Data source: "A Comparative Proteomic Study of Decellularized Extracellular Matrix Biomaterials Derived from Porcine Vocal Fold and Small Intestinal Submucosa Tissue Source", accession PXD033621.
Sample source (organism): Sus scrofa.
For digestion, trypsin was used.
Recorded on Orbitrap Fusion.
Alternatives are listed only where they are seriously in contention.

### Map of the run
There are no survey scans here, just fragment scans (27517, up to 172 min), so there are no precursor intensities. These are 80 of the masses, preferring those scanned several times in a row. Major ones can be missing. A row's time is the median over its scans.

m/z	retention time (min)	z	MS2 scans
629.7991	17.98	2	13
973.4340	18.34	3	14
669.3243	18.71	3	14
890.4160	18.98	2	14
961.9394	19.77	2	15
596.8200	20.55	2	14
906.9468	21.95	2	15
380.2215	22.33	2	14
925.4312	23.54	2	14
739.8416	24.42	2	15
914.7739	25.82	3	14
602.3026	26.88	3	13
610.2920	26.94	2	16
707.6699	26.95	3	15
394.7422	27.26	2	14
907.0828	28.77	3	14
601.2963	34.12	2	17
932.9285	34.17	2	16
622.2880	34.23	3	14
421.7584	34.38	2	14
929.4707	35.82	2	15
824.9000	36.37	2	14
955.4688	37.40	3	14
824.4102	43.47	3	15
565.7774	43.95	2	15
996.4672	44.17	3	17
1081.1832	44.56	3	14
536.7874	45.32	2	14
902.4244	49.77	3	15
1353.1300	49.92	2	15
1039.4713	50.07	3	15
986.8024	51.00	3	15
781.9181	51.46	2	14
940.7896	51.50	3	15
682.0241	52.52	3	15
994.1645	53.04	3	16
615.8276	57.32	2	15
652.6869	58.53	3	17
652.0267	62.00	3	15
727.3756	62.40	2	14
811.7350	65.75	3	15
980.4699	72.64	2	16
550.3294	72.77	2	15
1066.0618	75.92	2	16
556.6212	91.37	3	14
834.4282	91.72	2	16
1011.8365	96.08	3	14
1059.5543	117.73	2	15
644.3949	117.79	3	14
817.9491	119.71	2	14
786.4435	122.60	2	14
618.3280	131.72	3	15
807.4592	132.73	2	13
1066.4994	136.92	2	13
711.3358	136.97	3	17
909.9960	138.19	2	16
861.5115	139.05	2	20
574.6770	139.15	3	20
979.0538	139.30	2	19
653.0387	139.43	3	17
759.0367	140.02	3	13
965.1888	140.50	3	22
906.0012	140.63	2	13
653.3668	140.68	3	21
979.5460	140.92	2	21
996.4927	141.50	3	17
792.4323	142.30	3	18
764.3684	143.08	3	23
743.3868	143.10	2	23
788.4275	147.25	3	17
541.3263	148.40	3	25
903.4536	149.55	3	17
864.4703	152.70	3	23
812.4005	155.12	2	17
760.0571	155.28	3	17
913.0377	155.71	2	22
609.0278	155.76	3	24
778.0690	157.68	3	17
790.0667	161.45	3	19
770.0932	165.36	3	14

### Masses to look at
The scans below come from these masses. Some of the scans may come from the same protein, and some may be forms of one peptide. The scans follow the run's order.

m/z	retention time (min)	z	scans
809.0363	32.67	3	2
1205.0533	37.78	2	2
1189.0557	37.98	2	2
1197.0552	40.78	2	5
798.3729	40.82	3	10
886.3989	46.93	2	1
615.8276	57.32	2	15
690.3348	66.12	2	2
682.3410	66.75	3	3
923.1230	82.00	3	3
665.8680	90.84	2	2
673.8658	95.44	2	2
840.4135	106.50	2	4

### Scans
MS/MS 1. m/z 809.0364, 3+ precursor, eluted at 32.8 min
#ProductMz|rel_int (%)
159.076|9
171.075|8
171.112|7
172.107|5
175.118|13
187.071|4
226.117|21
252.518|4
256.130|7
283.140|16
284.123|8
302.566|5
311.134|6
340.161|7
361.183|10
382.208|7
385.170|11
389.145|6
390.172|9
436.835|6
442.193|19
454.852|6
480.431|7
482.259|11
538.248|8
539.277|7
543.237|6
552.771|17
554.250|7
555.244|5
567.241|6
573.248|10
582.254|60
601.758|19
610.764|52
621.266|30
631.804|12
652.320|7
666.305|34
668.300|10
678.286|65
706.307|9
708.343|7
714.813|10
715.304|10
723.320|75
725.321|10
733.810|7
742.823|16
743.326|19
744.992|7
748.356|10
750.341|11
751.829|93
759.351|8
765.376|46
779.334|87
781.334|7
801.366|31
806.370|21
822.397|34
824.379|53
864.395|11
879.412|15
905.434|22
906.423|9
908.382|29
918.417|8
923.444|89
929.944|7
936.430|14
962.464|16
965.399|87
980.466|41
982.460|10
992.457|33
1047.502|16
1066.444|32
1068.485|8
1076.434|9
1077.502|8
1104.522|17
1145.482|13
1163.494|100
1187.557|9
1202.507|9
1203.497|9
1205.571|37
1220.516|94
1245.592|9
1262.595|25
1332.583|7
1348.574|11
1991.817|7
Shortlist: {"TGP(+15.99)P(+15.99)GP(+15.99)P(+15.99)GVVGPQGPTGETGP(+15.99)M(+15.99)GER": "moderate, 70%"}
Source protein: Fibrillar collagen NC1 domain-containing protein (A0A8D1RWC2), if the peptide is right
Fragment assignments:
b2: 159.076
int(GP(+15.99)): 171.075
y1: 175.118
int(GE): 187.071
int(PQ): 226.117
int(GPT): 256.130
int(GPQ): 283.140
int(GP(+15.99)P(+15.99)): 284.123
y5++: 311.134
int(GPQG): 340.161
y3: 361.183
int(VGPQ): 382.208
b4: 385.170
y7++: 390.172
b5: 442.193
int(P(+15.99)P(+15.99)GVV): 482.259
int(PTGETG): 543.237
b6: 555.244
int(P(+15.99)P(+15.99)GP(+15.99)P(+15.99)G): 567.241
y11-H2O++: 573.248
y11++: 582.254
y12-H2O++: 601.758
y12++: 610.764
y5: 621.266
y6: 678.286
y14-NH3++: 714.813
y14++: 723.320
b8: 725.321
y15-H2O++: 742.823
y15-NH3++: 743.326
y15++: 751.829
y7: 779.334
y16++: 801.366
b9-H2O: 806.370
b9: 824.379
y18++: 879.412
b10-H2O: 905.434
y8: 908.382
b10: 923.444
b11-H2O: 962.464
y9: 965.399
b11: 980.466
y20++: 992.457
y10: 1066.444
y22-H2O++: 1068.485
b12: 1077.502
y11-H2O: 1145.482
y11: 1163.494
b13-H2O: 1187.557
y12-H2O: 1202.507
y12-NH3: 1203.497
b13: 1205.571
y12: 1220.516
b14-NH3: 1245.592
b14: 1262.595
y13: 1348.574

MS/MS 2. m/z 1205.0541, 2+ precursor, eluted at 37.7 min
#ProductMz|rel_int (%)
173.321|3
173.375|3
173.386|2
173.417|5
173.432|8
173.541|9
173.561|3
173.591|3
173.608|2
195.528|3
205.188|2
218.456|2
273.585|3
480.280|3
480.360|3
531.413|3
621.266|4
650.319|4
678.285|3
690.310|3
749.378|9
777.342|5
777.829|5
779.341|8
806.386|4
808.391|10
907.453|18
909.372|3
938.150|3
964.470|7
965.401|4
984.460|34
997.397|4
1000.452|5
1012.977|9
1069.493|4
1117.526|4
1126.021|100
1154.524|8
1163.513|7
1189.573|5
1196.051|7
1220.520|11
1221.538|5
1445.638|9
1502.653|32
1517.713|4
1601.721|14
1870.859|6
Shortlist: {"TGP(+15.99)P(+15.99)GPP(+15.99)GVVGPQGPTGETGP(+15.99)M(+15.99)GER": "moderate, 75%"}
Source protein: Fibrillar collagen NC1 domain-containing protein (A0A8D1RWC2), if the peptide is right
Fragment assignments:
y5: 621.266
y6: 678.285
y7: 779.341
b9: 808.391
b10: 907.453
b11: 964.470
y9: 965.401
y20++: 984.460
y21++: 1012.977
y22++: 1069.493
y23++: 1126.021
y24++: 1154.524
y11: 1163.513
b13: 1189.573
precursor-H2O++: 1196.051
y12: 1220.520
y14: 1445.638
y15: 1502.653
y16: 1601.721
y19: 1870.859

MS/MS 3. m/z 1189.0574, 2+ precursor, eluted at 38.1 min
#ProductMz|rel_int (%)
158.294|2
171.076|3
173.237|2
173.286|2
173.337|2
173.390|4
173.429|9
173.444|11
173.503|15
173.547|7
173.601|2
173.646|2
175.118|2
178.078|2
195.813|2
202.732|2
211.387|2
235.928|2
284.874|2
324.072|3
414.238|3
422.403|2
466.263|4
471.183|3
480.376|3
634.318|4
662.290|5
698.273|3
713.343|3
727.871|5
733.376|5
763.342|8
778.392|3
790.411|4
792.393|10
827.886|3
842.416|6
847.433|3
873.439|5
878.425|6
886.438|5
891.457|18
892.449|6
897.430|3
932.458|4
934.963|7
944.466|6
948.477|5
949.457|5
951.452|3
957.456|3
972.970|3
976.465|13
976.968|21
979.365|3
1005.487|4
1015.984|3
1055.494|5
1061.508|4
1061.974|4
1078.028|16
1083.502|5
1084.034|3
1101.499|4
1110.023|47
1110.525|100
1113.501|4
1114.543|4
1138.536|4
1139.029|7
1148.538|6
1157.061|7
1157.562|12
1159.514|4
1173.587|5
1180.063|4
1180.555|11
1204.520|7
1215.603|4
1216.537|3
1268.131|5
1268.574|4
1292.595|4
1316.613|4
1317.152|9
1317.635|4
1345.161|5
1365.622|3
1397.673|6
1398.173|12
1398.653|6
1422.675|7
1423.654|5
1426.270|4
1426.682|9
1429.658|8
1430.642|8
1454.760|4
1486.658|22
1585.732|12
Shortlist: {"TGPP(+15.99)GPP(+15.99)GVVGPQGPTGETGPM(+15.99)GER": "very low, 25%", "TGPP(+15.99)GPP(+15.99)GVVGPQGPTGETGP(+15.99)MGER": "very low, 10%"}
Source protein: Fibrillar collagen NC1 domain-containing protein (A0A8D1RWC2), if the peptide is right
Fragment assignments under the best match:
y1: 175.118
int(PP(+15.99)GVV): 466.263
y6: 662.290
y7: 763.342
b9: 792.393
b10-H2O: 873.439
b10: 891.457
y20-CH4SO++: 944.466
b11: 948.477
y20++: 976.465
y20++ M+1: 976.968
y22++: 1061.508
y23-CH4SO++: 1078.028
y11-CH4SO: 1083.502
y23-NH3++: 1101.499
y23++: 1110.023
y23++ M+1: 1110.525
y24++: 1138.536
y24++ M+1: 1139.029
precursor-CH4SO++: 1157.061
precursor-CH4SO++ M+1: 1157.562
b13: 1173.587
precursor-H2O++: 1180.063
precursor-NH3++: 1180.555
y12: 1204.520
y14: 1429.658
y15: 1486.658
y16: 1585.732

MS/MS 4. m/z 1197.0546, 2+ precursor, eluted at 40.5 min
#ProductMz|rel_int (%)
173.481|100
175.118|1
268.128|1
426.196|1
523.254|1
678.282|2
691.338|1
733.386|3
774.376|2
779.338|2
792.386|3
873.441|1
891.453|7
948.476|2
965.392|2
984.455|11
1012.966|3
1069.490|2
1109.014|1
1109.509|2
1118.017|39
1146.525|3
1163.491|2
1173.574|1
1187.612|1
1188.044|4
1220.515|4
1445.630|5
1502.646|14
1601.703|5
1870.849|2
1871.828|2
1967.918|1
Shortlist: {"TGPP(+15.99)GPP(+15.99)GVVGPQGPTGETGP(+15.99)M(+15.99)GER": "moderate, 75%"}
Source protein: Fibrillar collagen NC1 domain-containing protein (A0A8D1RWC2), if the peptide is right
Fragment assignments:
y1: 175.118
int(GPP(+15.99)): 268.128
b5: 426.196
b6: 523.254
y6: 678.282
b9-H2O: 774.376
y7: 779.338
b9: 792.386
b10-H2O: 873.441
b10: 891.453
b11: 948.476
y9: 965.392
y20++: 984.455
y21++: 1012.966
y22++: 1069.490
y23-H2O++: 1109.014
y23-NH3++: 1109.509
y23++: 1118.017
y24++: 1146.525
y11: 1163.491
b13: 1173.574
precursor-H2O++: 1188.044
y12: 1220.515
y14: 1445.630
y15: 1502.646
y16: 1601.703
y19: 1870.849
y20: 1967.918

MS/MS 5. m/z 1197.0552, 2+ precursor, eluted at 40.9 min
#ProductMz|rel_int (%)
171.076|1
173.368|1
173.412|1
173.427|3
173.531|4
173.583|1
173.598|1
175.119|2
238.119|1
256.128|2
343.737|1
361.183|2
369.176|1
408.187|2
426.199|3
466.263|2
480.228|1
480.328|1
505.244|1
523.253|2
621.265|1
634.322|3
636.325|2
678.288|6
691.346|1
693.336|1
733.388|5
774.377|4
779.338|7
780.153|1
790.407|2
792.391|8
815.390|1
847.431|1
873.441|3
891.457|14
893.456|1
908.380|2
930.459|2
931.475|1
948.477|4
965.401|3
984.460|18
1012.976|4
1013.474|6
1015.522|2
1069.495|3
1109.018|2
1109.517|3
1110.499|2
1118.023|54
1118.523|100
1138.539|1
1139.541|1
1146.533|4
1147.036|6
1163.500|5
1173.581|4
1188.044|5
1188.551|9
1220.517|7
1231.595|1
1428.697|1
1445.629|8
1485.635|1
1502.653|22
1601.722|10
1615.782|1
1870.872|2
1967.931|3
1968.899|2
Shortlist: {"TGPP(+15.99)GPP(+15.99)GVVGPQGPTGETGP(+15.99)M(+15.99)GER": "moderate, 75%"}
Source protein: Fibrillar collagen NC1 domain-containing protein (A0A8D1RWC2), if the peptide is right
Fragment assignments:
int(P(+15.99)G): 171.076
y1: 175.119
b3-H2O: 238.119
b3: 256.128
y3: 361.183
b4: 369.176
b5-H2O: 408.187
b5: 426.199
int(PP(+15.99)GVV): 466.263
b6-H2O: 505.244
b6: 523.253
y5: 621.265
y6: 678.288
b9-H2O: 774.377
y7: 779.338
b9: 792.391
b10-H2O: 873.441
b10: 891.457
y8: 908.380
b11-H2O: 930.459
b11: 948.477
y9: 965.401
y20++: 984.460
y21++: 1012.976
y21++ M+1: 1013.474
y22++: 1069.495
y23-H2O++: 1109.018
y23-NH3++: 1109.517
y23++: 1118.023
y23++ M+1: 1118.523
y24++: 1146.533
y24++ M+1: 1147.036
y11: 1163.500
b13: 1173.581
precursor-H2O++: 1188.044
precursor-NH3++: 1188.551
y12: 1220.517
b16: 1428.697
y14: 1445.629
y15-NH3: 1485.635
y15: 1502.653
y16: 1601.722
y19: 1870.872
y20: 1967.931

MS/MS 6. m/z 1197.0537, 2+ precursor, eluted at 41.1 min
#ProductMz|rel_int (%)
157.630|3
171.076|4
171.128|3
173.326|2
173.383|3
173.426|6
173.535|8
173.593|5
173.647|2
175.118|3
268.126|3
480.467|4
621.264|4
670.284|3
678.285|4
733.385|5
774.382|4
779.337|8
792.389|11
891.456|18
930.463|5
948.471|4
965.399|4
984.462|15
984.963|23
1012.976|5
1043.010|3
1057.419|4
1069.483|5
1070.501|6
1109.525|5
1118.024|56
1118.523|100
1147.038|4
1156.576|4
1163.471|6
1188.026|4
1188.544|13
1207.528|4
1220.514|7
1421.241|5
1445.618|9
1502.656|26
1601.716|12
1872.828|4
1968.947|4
Shortlist: {"TGPP(+15.99)GPP(+15.99)GVVGPQGPTGETGP(+15.99)M(+15.99)GER": "very low, 35%"}
Source protein: Fibrillar collagen NC1 domain-containing protein (A0A8D1RWC2), if the peptide is right
Fragment assignments:
int(P(+15.99)G): 171.076
y1: 175.118
int(GPP(+15.99)): 268.126
y5: 621.264
y6: 678.285
b9-H2O: 774.382
y7: 779.337
b9: 792.389
b10: 891.456
b11-H2O: 930.463
b11: 948.471
y9: 965.399
y20++: 984.462
y20++ M+1: 984.963
y21++: 1012.976
y22++: 1069.483
y23-NH3++: 1109.525
y23++: 1118.024
y23++ M+1: 1118.523
b13-NH3: 1156.576
precursor-NH3++: 1188.544
y12: 1220.514
y14: 1445.618
y15: 1502.656
y16: 1601.716

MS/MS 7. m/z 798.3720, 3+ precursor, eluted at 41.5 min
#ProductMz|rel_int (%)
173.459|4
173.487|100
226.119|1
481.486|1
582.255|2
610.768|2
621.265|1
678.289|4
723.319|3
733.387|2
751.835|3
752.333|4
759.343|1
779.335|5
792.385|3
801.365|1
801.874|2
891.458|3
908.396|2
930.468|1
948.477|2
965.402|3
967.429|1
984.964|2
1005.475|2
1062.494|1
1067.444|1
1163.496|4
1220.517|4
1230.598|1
Shortlist: {"TGPP(+15.99)GPP(+15.99)GVVGPQGPTGETGP(+15.99)M(+15.99)GER": "very low, 30%"}
Source protein: Fibrillar collagen NC1 domain-containing protein (A0A8D1RWC2), if the peptide is right
Fragment assignments:
y11++: 582.255
y12++: 610.768
y5: 621.265
y6: 678.289
y14++: 723.319
y15++: 751.835
y15++ M+1: 752.333
y7: 779.335
b9: 792.385
y16++: 801.365
b10: 891.458
y8: 908.396
b11-H2O: 930.468
b11: 948.477
y9: 965.402
y11: 1163.496
y12: 1220.517
b14: 1230.598

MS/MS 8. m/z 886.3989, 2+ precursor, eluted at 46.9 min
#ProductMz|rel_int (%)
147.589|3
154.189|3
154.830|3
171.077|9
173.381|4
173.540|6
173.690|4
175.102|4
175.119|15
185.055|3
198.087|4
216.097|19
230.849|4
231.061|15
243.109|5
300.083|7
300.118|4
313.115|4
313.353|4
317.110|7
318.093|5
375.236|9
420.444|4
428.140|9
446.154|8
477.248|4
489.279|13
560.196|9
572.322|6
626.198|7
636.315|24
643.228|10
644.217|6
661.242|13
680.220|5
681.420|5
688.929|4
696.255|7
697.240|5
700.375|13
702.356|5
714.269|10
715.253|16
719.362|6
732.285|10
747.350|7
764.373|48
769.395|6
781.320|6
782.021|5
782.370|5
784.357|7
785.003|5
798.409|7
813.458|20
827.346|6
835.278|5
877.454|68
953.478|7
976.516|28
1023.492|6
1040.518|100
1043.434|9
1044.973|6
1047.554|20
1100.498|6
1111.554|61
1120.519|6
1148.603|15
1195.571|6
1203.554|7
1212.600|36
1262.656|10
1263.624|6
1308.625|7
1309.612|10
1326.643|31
Shortlist: {"DDSQNTAYLQM(+15.99)NSLR": "very high, 99%"}
Source protein: IgG heavy chain (IGHG, L8B0R9)
Fragment assignments:
y1: 175.119
int(SQ-H2O): 198.087
int(SQ): 216.097
b2: 231.061
int(QN): 243.109
b3-H2O: 300.083
b3: 318.093
y3: 375.236
b4-H2O: 428.140
b4: 446.154
y4: 489.279
b5: 560.196
y5: 636.315
b6-H2O: 643.228
b6-NH3: 644.217
b6: 661.242
y6-CH4SO: 700.375
b7-H2O: 714.269
b7-NH3: 715.253
b7: 732.285
y6-NH3: 747.350
y6: 764.373
y7-CH4SO: 813.458
y7: 877.454
y8-CH4SO: 976.516
y8-NH3: 1023.492
y8: 1040.518
y9-CH4SO: 1047.554
y9: 1111.554
y10-CH4SO: 1148.603
y10-NH3: 1195.571
y10: 1212.600
y11-CH4SO: 1262.656
y11-H2O: 1308.625
y11-NH3: 1309.612
y11: 1326.643

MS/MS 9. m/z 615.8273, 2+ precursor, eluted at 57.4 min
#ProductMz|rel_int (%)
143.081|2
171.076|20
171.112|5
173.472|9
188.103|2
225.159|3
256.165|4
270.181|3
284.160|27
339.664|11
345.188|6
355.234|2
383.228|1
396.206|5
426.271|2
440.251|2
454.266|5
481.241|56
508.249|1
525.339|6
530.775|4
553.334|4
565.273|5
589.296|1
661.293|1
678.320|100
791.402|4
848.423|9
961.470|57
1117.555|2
Shortlist: {"LGVP(+15.99)GLP(+15.99)GYP(+15.99)GR": "moderate, 75%"}
Source protein: Fibrillar collagen NC1 domain-containing protein (A0A8D1RWC2), if the peptide is right
Fragment assignments:
int(P(+15.99)G-CO): 143.081
int(P(+15.99)G): 171.076
b2: 171.112
b3: 270.181
int(P(+15.99)GL): 284.160
y6++: 339.664
y3: 345.188
a4: 355.234
b4: 383.228
y7++: 396.206
b5: 440.251
y9++: 481.241
y4: 508.249
a6: 525.339
y10++: 530.775
b6: 553.334
y5: 565.273
y6-NH3: 661.293
y6: 678.320
y7: 791.402
y8: 848.423
y9: 961.470
y11: 1117.555

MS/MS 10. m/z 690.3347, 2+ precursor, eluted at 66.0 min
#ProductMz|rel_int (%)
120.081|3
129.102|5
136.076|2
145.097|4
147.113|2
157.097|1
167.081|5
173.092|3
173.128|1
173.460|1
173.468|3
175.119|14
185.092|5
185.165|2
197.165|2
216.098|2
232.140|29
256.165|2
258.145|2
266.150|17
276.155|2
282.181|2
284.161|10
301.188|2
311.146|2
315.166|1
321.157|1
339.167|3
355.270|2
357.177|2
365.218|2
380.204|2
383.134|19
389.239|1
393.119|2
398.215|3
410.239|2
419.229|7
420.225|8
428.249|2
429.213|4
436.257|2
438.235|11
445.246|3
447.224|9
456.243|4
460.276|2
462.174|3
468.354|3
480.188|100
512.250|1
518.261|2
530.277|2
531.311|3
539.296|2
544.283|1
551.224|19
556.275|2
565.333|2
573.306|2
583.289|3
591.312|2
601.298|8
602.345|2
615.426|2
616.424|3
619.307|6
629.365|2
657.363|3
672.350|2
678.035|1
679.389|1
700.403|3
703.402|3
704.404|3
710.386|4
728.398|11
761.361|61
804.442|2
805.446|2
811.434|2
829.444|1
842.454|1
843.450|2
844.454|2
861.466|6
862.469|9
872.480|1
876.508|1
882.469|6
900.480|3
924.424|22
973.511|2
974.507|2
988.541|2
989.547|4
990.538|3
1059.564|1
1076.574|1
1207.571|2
Shortlist: {"TAPSVYPLAPC(+47.98)GR": "high, 90%"}
Source protein: IgG heavy chain (IGHG, L8B0R9)
Fragment assignments:
imm Y: 136.076
a2: 145.097
int(PS-CO): 157.097
int(PS-H2O): 167.081
b2: 173.092
y1: 175.119
int(PS): 185.092
y2: 232.140
int(PSV-H2O): 266.150
int(PLA): 282.181
int(PSV): 284.161
b4-H2O: 339.167
b4: 357.177
y3: 383.134
a5: 428.249
b5-H2O: 438.235
int(YPLA): 445.246
int(PSVY): 447.224
b5: 456.243
y4-H2O: 462.174
y4: 480.188
y9++: 512.250
y5: 551.224
a6: 591.312
b6-H2O: 601.298
b6: 619.307
int(PSVYPL): 657.363
y7: 761.361
b8-H2O: 811.434
b8: 829.444
b9-H2O: 882.469
b9: 900.480
y8: 924.424
y11: 1207.571

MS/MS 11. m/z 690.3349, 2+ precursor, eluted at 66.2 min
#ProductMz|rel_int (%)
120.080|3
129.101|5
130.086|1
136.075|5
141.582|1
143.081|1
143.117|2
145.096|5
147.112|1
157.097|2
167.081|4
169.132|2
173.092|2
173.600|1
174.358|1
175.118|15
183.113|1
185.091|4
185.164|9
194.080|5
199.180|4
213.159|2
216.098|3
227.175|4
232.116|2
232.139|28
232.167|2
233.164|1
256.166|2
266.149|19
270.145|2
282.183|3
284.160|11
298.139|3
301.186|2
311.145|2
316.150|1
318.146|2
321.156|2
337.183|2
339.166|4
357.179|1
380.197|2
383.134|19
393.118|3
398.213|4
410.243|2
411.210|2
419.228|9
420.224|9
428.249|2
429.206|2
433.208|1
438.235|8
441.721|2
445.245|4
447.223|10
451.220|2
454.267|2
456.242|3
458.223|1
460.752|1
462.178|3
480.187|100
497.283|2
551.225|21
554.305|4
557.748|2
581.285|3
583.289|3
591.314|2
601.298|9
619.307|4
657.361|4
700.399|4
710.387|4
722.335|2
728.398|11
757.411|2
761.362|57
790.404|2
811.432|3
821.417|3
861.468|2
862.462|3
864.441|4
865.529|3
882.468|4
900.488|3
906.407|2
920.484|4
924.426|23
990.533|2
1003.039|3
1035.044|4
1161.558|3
The same precursor as scan 10 and at about the same time. The peaks in common include scan 10's b9, y1, y2, y3, y4, y5, y7 and y8.
Shortlist: {"TAPSVYPLAPC(+47.98)GR": "high, 90%"}
Source protein: IgG heavy chain (IGHG, L8B0R9)
Fragment assignments:
imm Y: 136.075
a2: 145.096
int(PS-CO): 157.097
int(PS-H2O): 167.081
b2: 173.092
y1: 175.118
int(PS): 185.091
y2: 232.139
int(PSV-H2O): 266.149
b3: 270.145
int(PLA): 282.183
int(PSV): 284.160
b4-H2O: 339.166
b4: 357.179
y3: 383.134
a5: 428.249
b5-H2O: 438.235
int(YPLA): 445.245
int(PSVY): 447.223
b5: 456.242
y4-H2O: 462.178
y4: 480.187
y5: 551.225
a6: 591.314
b6-H2O: 601.298
b6: 619.307
int(PSVYPL): 657.361
y7: 761.362
b8-H2O: 811.432
b9-H2O: 882.468
b9: 900.488
y8: 924.426

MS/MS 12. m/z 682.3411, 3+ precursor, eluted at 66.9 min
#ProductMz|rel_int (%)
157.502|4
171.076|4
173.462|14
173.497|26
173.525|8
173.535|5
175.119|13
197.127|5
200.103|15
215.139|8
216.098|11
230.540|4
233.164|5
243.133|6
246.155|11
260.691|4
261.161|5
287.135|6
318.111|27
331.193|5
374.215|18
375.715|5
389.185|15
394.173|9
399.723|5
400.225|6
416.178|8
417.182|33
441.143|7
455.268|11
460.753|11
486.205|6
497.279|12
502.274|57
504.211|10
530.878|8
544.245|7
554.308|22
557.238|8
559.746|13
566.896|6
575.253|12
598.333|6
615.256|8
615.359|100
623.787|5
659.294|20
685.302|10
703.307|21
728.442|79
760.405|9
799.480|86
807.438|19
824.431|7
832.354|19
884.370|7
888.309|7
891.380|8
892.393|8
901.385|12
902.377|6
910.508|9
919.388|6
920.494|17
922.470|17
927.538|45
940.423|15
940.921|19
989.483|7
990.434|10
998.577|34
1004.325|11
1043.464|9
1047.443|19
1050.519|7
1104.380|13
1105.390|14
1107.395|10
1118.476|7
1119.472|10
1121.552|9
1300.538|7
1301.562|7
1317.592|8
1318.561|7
Shortlist: {"GP(+15.99)M(+15.99)VSAQESQAQAILQQAR": "moderate, 70%"}
Source protein: Fibrillar collagen NC1 domain-containing protein (A0A8D1RWC2), if the peptide is right
Fragment assignments:
b2: 171.076
y1: 175.119
int(AQ): 200.103
int(SQ): 216.098
y2: 246.155
int(SAQ): 287.135
b3: 318.111
y3: 374.215
a4: 389.185
int(SAQE): 416.178
b4: 417.182
b5-H2O: 486.205
y4: 502.274
b5: 504.211
b6-H2O: 557.238
b6: 575.253
y5-NH3: 598.333
y5: 615.359
b7-H2O: 685.302
b7: 703.307
y6: 728.442
y7: 799.480
b8: 832.354
y8-NH3: 910.508
b9: 919.388
y8: 927.538
y9: 998.577
b10: 1047.443
b11: 1118.476
b13-NH3: 1300.538

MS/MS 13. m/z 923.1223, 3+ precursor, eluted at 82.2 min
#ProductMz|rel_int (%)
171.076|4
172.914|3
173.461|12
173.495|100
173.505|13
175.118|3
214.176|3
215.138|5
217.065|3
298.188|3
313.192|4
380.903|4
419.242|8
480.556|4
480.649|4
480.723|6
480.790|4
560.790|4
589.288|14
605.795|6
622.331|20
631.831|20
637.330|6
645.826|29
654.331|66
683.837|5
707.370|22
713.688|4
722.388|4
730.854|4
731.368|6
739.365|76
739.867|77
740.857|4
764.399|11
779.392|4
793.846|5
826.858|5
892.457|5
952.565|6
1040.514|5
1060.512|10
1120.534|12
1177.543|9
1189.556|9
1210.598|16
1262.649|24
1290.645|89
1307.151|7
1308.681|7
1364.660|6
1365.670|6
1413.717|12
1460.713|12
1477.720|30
Shortlist: {"GPP(+15.99)GRP(+15.99)GLP(+15.99)GADGLP(+15.99)GPP(+15.99)GTM(+15.99)LM(+15.99)LPFR": "very low, 25%", "GP(+15.99)P(+15.99)GRPGLP(+15.99)GADGLP(+15.99)GPP(+15.99)GTM(+15.99)LM(+15.99)LPFR": "very low, 5%", "GP(+15.99)PGRP(+15.99)GLP(+15.99)GADGLP(+15.99)GPP(+15.99)GTM(+15.99)LM(+15.99)LPFR": "very low, 5%"}
Source protein: Fibrillar collagen NC1 domain-containing protein (A0A8D1RWC2), if the peptide is right
Fragment assignments under the best match:
int(P(+15.99)G): 171.076
y1: 175.118
y3: 419.242
b13++: 589.288
y10++: 605.795
y11-CH4SO++: 622.331
b14++: 645.826
y11++: 654.331
b16++: 730.854
y13++: 739.365
y13++ M+1: 739.867
b8: 764.399
b17++: 779.392
y8: 1040.514
b12: 1120.534
b13: 1177.543
y10: 1210.598
a14: 1262.649
b14: 1290.645
y25++: 1307.151
y12: 1364.660
y12 M+1: 1365.670
y13-CH4SO: 1413.717
b16: 1460.713
y13: 1477.720

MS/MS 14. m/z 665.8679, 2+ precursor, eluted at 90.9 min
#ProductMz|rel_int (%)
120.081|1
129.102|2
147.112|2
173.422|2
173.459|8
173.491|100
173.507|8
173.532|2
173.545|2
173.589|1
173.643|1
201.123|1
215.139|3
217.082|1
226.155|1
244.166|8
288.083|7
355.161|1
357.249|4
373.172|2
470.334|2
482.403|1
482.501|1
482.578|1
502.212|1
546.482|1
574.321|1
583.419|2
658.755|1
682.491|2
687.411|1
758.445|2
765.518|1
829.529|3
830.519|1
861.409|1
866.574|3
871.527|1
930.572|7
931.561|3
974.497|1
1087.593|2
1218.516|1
Shortlist: {"GDDITM(+15.99)VLILPK": "very high, 99%"}
Source protein: Antithrombin-III (A0A8D1U2U1)
Fragment assignments:
y1-H2O: 129.102
y1: 147.112
y2-H2O: 226.155
y2: 244.166
b3: 288.083
y3: 357.249
y4: 470.334
b5: 502.212
y5: 583.419
y6: 682.491
y7: 829.529
b8: 861.409
y8-CH4SO: 866.574
y8: 930.572
b9: 974.497

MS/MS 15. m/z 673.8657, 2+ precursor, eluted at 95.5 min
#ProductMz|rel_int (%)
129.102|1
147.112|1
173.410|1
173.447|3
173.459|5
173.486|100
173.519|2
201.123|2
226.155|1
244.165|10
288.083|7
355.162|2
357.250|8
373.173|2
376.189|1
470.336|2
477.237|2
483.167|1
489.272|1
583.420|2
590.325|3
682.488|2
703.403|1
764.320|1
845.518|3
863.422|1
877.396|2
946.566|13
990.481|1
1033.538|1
Compared with scan 14, this peptide measures about 16.00 Da heavier. The peaks in common include scan 14's b3, y1, y2, y3, y4, y5 and y6. Shifted by that mass: scan 14's b8 to 877.396, b9 to 990.481, y7 to 845.518, y8 to 946.566.
Shortlist: {"GDDITM(+31.99)VLILPK": "high, 90%"}
Source protein: Antithrombin-III (A0A8D1U2U1)
Fragment assignments:
y1-H2O: 129.102
y1: 147.112
y2-H2O: 226.155
y2: 244.165
b3: 288.083
y3: 357.250
int(M(+31.99)VL): 376.189
y4: 470.336
int(ITM(+31.99)V): 477.237
int(M(+31.99)VLI): 489.272
y5: 583.420
y6: 682.488
b7: 764.320
y7: 845.518
b8: 877.396
y8: 946.566
b9: 990.481

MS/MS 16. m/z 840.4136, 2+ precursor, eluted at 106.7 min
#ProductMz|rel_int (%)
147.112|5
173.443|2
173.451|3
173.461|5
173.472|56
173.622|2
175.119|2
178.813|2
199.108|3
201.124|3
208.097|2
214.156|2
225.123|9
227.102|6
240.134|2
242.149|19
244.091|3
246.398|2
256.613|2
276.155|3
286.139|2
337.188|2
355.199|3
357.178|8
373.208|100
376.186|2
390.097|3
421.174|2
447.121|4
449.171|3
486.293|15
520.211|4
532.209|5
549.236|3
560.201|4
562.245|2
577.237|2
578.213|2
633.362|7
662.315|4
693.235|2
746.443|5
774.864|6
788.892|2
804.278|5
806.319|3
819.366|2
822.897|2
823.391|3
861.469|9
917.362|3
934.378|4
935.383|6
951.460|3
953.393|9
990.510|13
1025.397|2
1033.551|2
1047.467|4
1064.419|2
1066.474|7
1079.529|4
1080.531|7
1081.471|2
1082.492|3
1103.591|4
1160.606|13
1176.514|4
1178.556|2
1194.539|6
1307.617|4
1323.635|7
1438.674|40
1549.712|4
Shortlist: {"LQDM(+31.99)GLEDLFIPEK": "high, 90%"}
Source protein: Antithrombin-III (A0A8D1U2U1)
Fragment assignments:
y1: 147.112
int(PE-CO): 199.108
a2: 214.156
b2-NH3: 225.123
int(PE): 227.102
b2: 242.149
int(QD): 244.091
y2: 276.155
y3-H2O: 355.199
b3: 357.178
y3: 373.208
int(DLF): 376.186
int(DM(+31.99)GL): 449.171
y4: 486.293
b4: 520.211
a5: 549.236
b5-NH3: 560.201
b5: 577.237
y5: 633.362
y6: 746.443
y13-H2O++: 774.864
b7: 819.366
y7: 861.469
b8-NH3: 917.362
b8: 934.378
y8: 990.510
b9: 1047.467
y9: 1103.591
y10: 1160.606
b10-H2O: 1176.514
b10: 1194.539
b11: 1307.617
y11: 1323.635
y12: 1438.674
y13-NH3: 1549.712

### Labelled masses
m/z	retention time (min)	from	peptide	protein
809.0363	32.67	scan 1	TGP(+15.99)P(+15.99)GP(+15.99)P(+15.99)GVVGPQGPTGETGP(+15.99)M(+15.99)GER (uncertain)	Fibrillar collagen NC1 domain-containing protein (A0A8D1RWC2), if the peptide is right
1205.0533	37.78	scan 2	TGP(+15.99)P(+15.99)GPP(+15.99)GVVGPQGPTGETGP(+15.99)M(+15.99)GER (uncertain)	Fibrillar collagen NC1 domain-containing protein (A0A8D1RWC2), if the peptide is right
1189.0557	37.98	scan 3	TGPP(+15.99)GPP(+15.99)GVVGPQGPTGETGPM(+15.99)GER (only a guess)	Fibrillar collagen NC1 domain-containing protein (A0A8D1RWC2), if the peptide is right
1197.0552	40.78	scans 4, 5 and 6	TGPP(+15.99)GPP(+15.99)GVVGPQGPTGETGP(+15.99)M(+15.99)GER (uncertain)	Fibrillar collagen NC1 domain-containing protein (A0A8D1RWC2), if the peptide is right
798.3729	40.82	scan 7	TGPP(+15.99)GPP(+15.99)GVVGPQGPTGETGP(+15.99)M(+15.99)GER (only a guess)	Fibrillar collagen NC1 domain-containing protein (A0A8D1RWC2), if the peptide is right
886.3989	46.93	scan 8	DDSQNTAYLQM(+15.99)NSLR	IGHG
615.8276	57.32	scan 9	LGVP(+15.99)GLP(+15.99)GYP(+15.99)GR (uncertain)	Fibrillar collagen NC1 domain-containing protein (A0A8D1RWC2), if the peptide is right
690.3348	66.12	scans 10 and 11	TAPSVYPLAPC(+47.98)GR	IGHG
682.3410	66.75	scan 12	GP(+15.99)M(+15.99)VSAQESQAQAILQQAR (uncertain)	Fibrillar collagen NC1 domain-containing protein (A0A8D1RWC2), if the peptide is right
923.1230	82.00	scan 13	GPP(+15.99)GRP(+15.99)GLP(+15.99)GADGLP(+15.99)GPP(+15.99)GTM(+15.99)LM(+15.99)LPFR (only a guess)	Fibrillar collagen NC1 domain-containing protein (A0A8D1RWC2), if the peptide is right
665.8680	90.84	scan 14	GDDITM(+15.99)VLILPK	Antithrombin-III (A0A8D1U2U1)
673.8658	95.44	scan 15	GDDITM(+31.99)VLILPK	Antithrombin-III (A0A8D1U2U1)
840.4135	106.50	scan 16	LQDM(+31.99)GLEDLFIPEK	Antithrombin-III (A0A8D1U2U1)

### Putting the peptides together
- Scans 8, 10 and 11: 2 peptides of IgG heavy chain (IGHG, L8B0R9). These scans cover residues 92-106 and 135-147 of its 455 residues.
- Scans 14, 15 and 16: 2 peptides of Antithrombin-III (A0A8D1U2U1). These scans cover residues 318-329 and 377-390 of its 472 residues.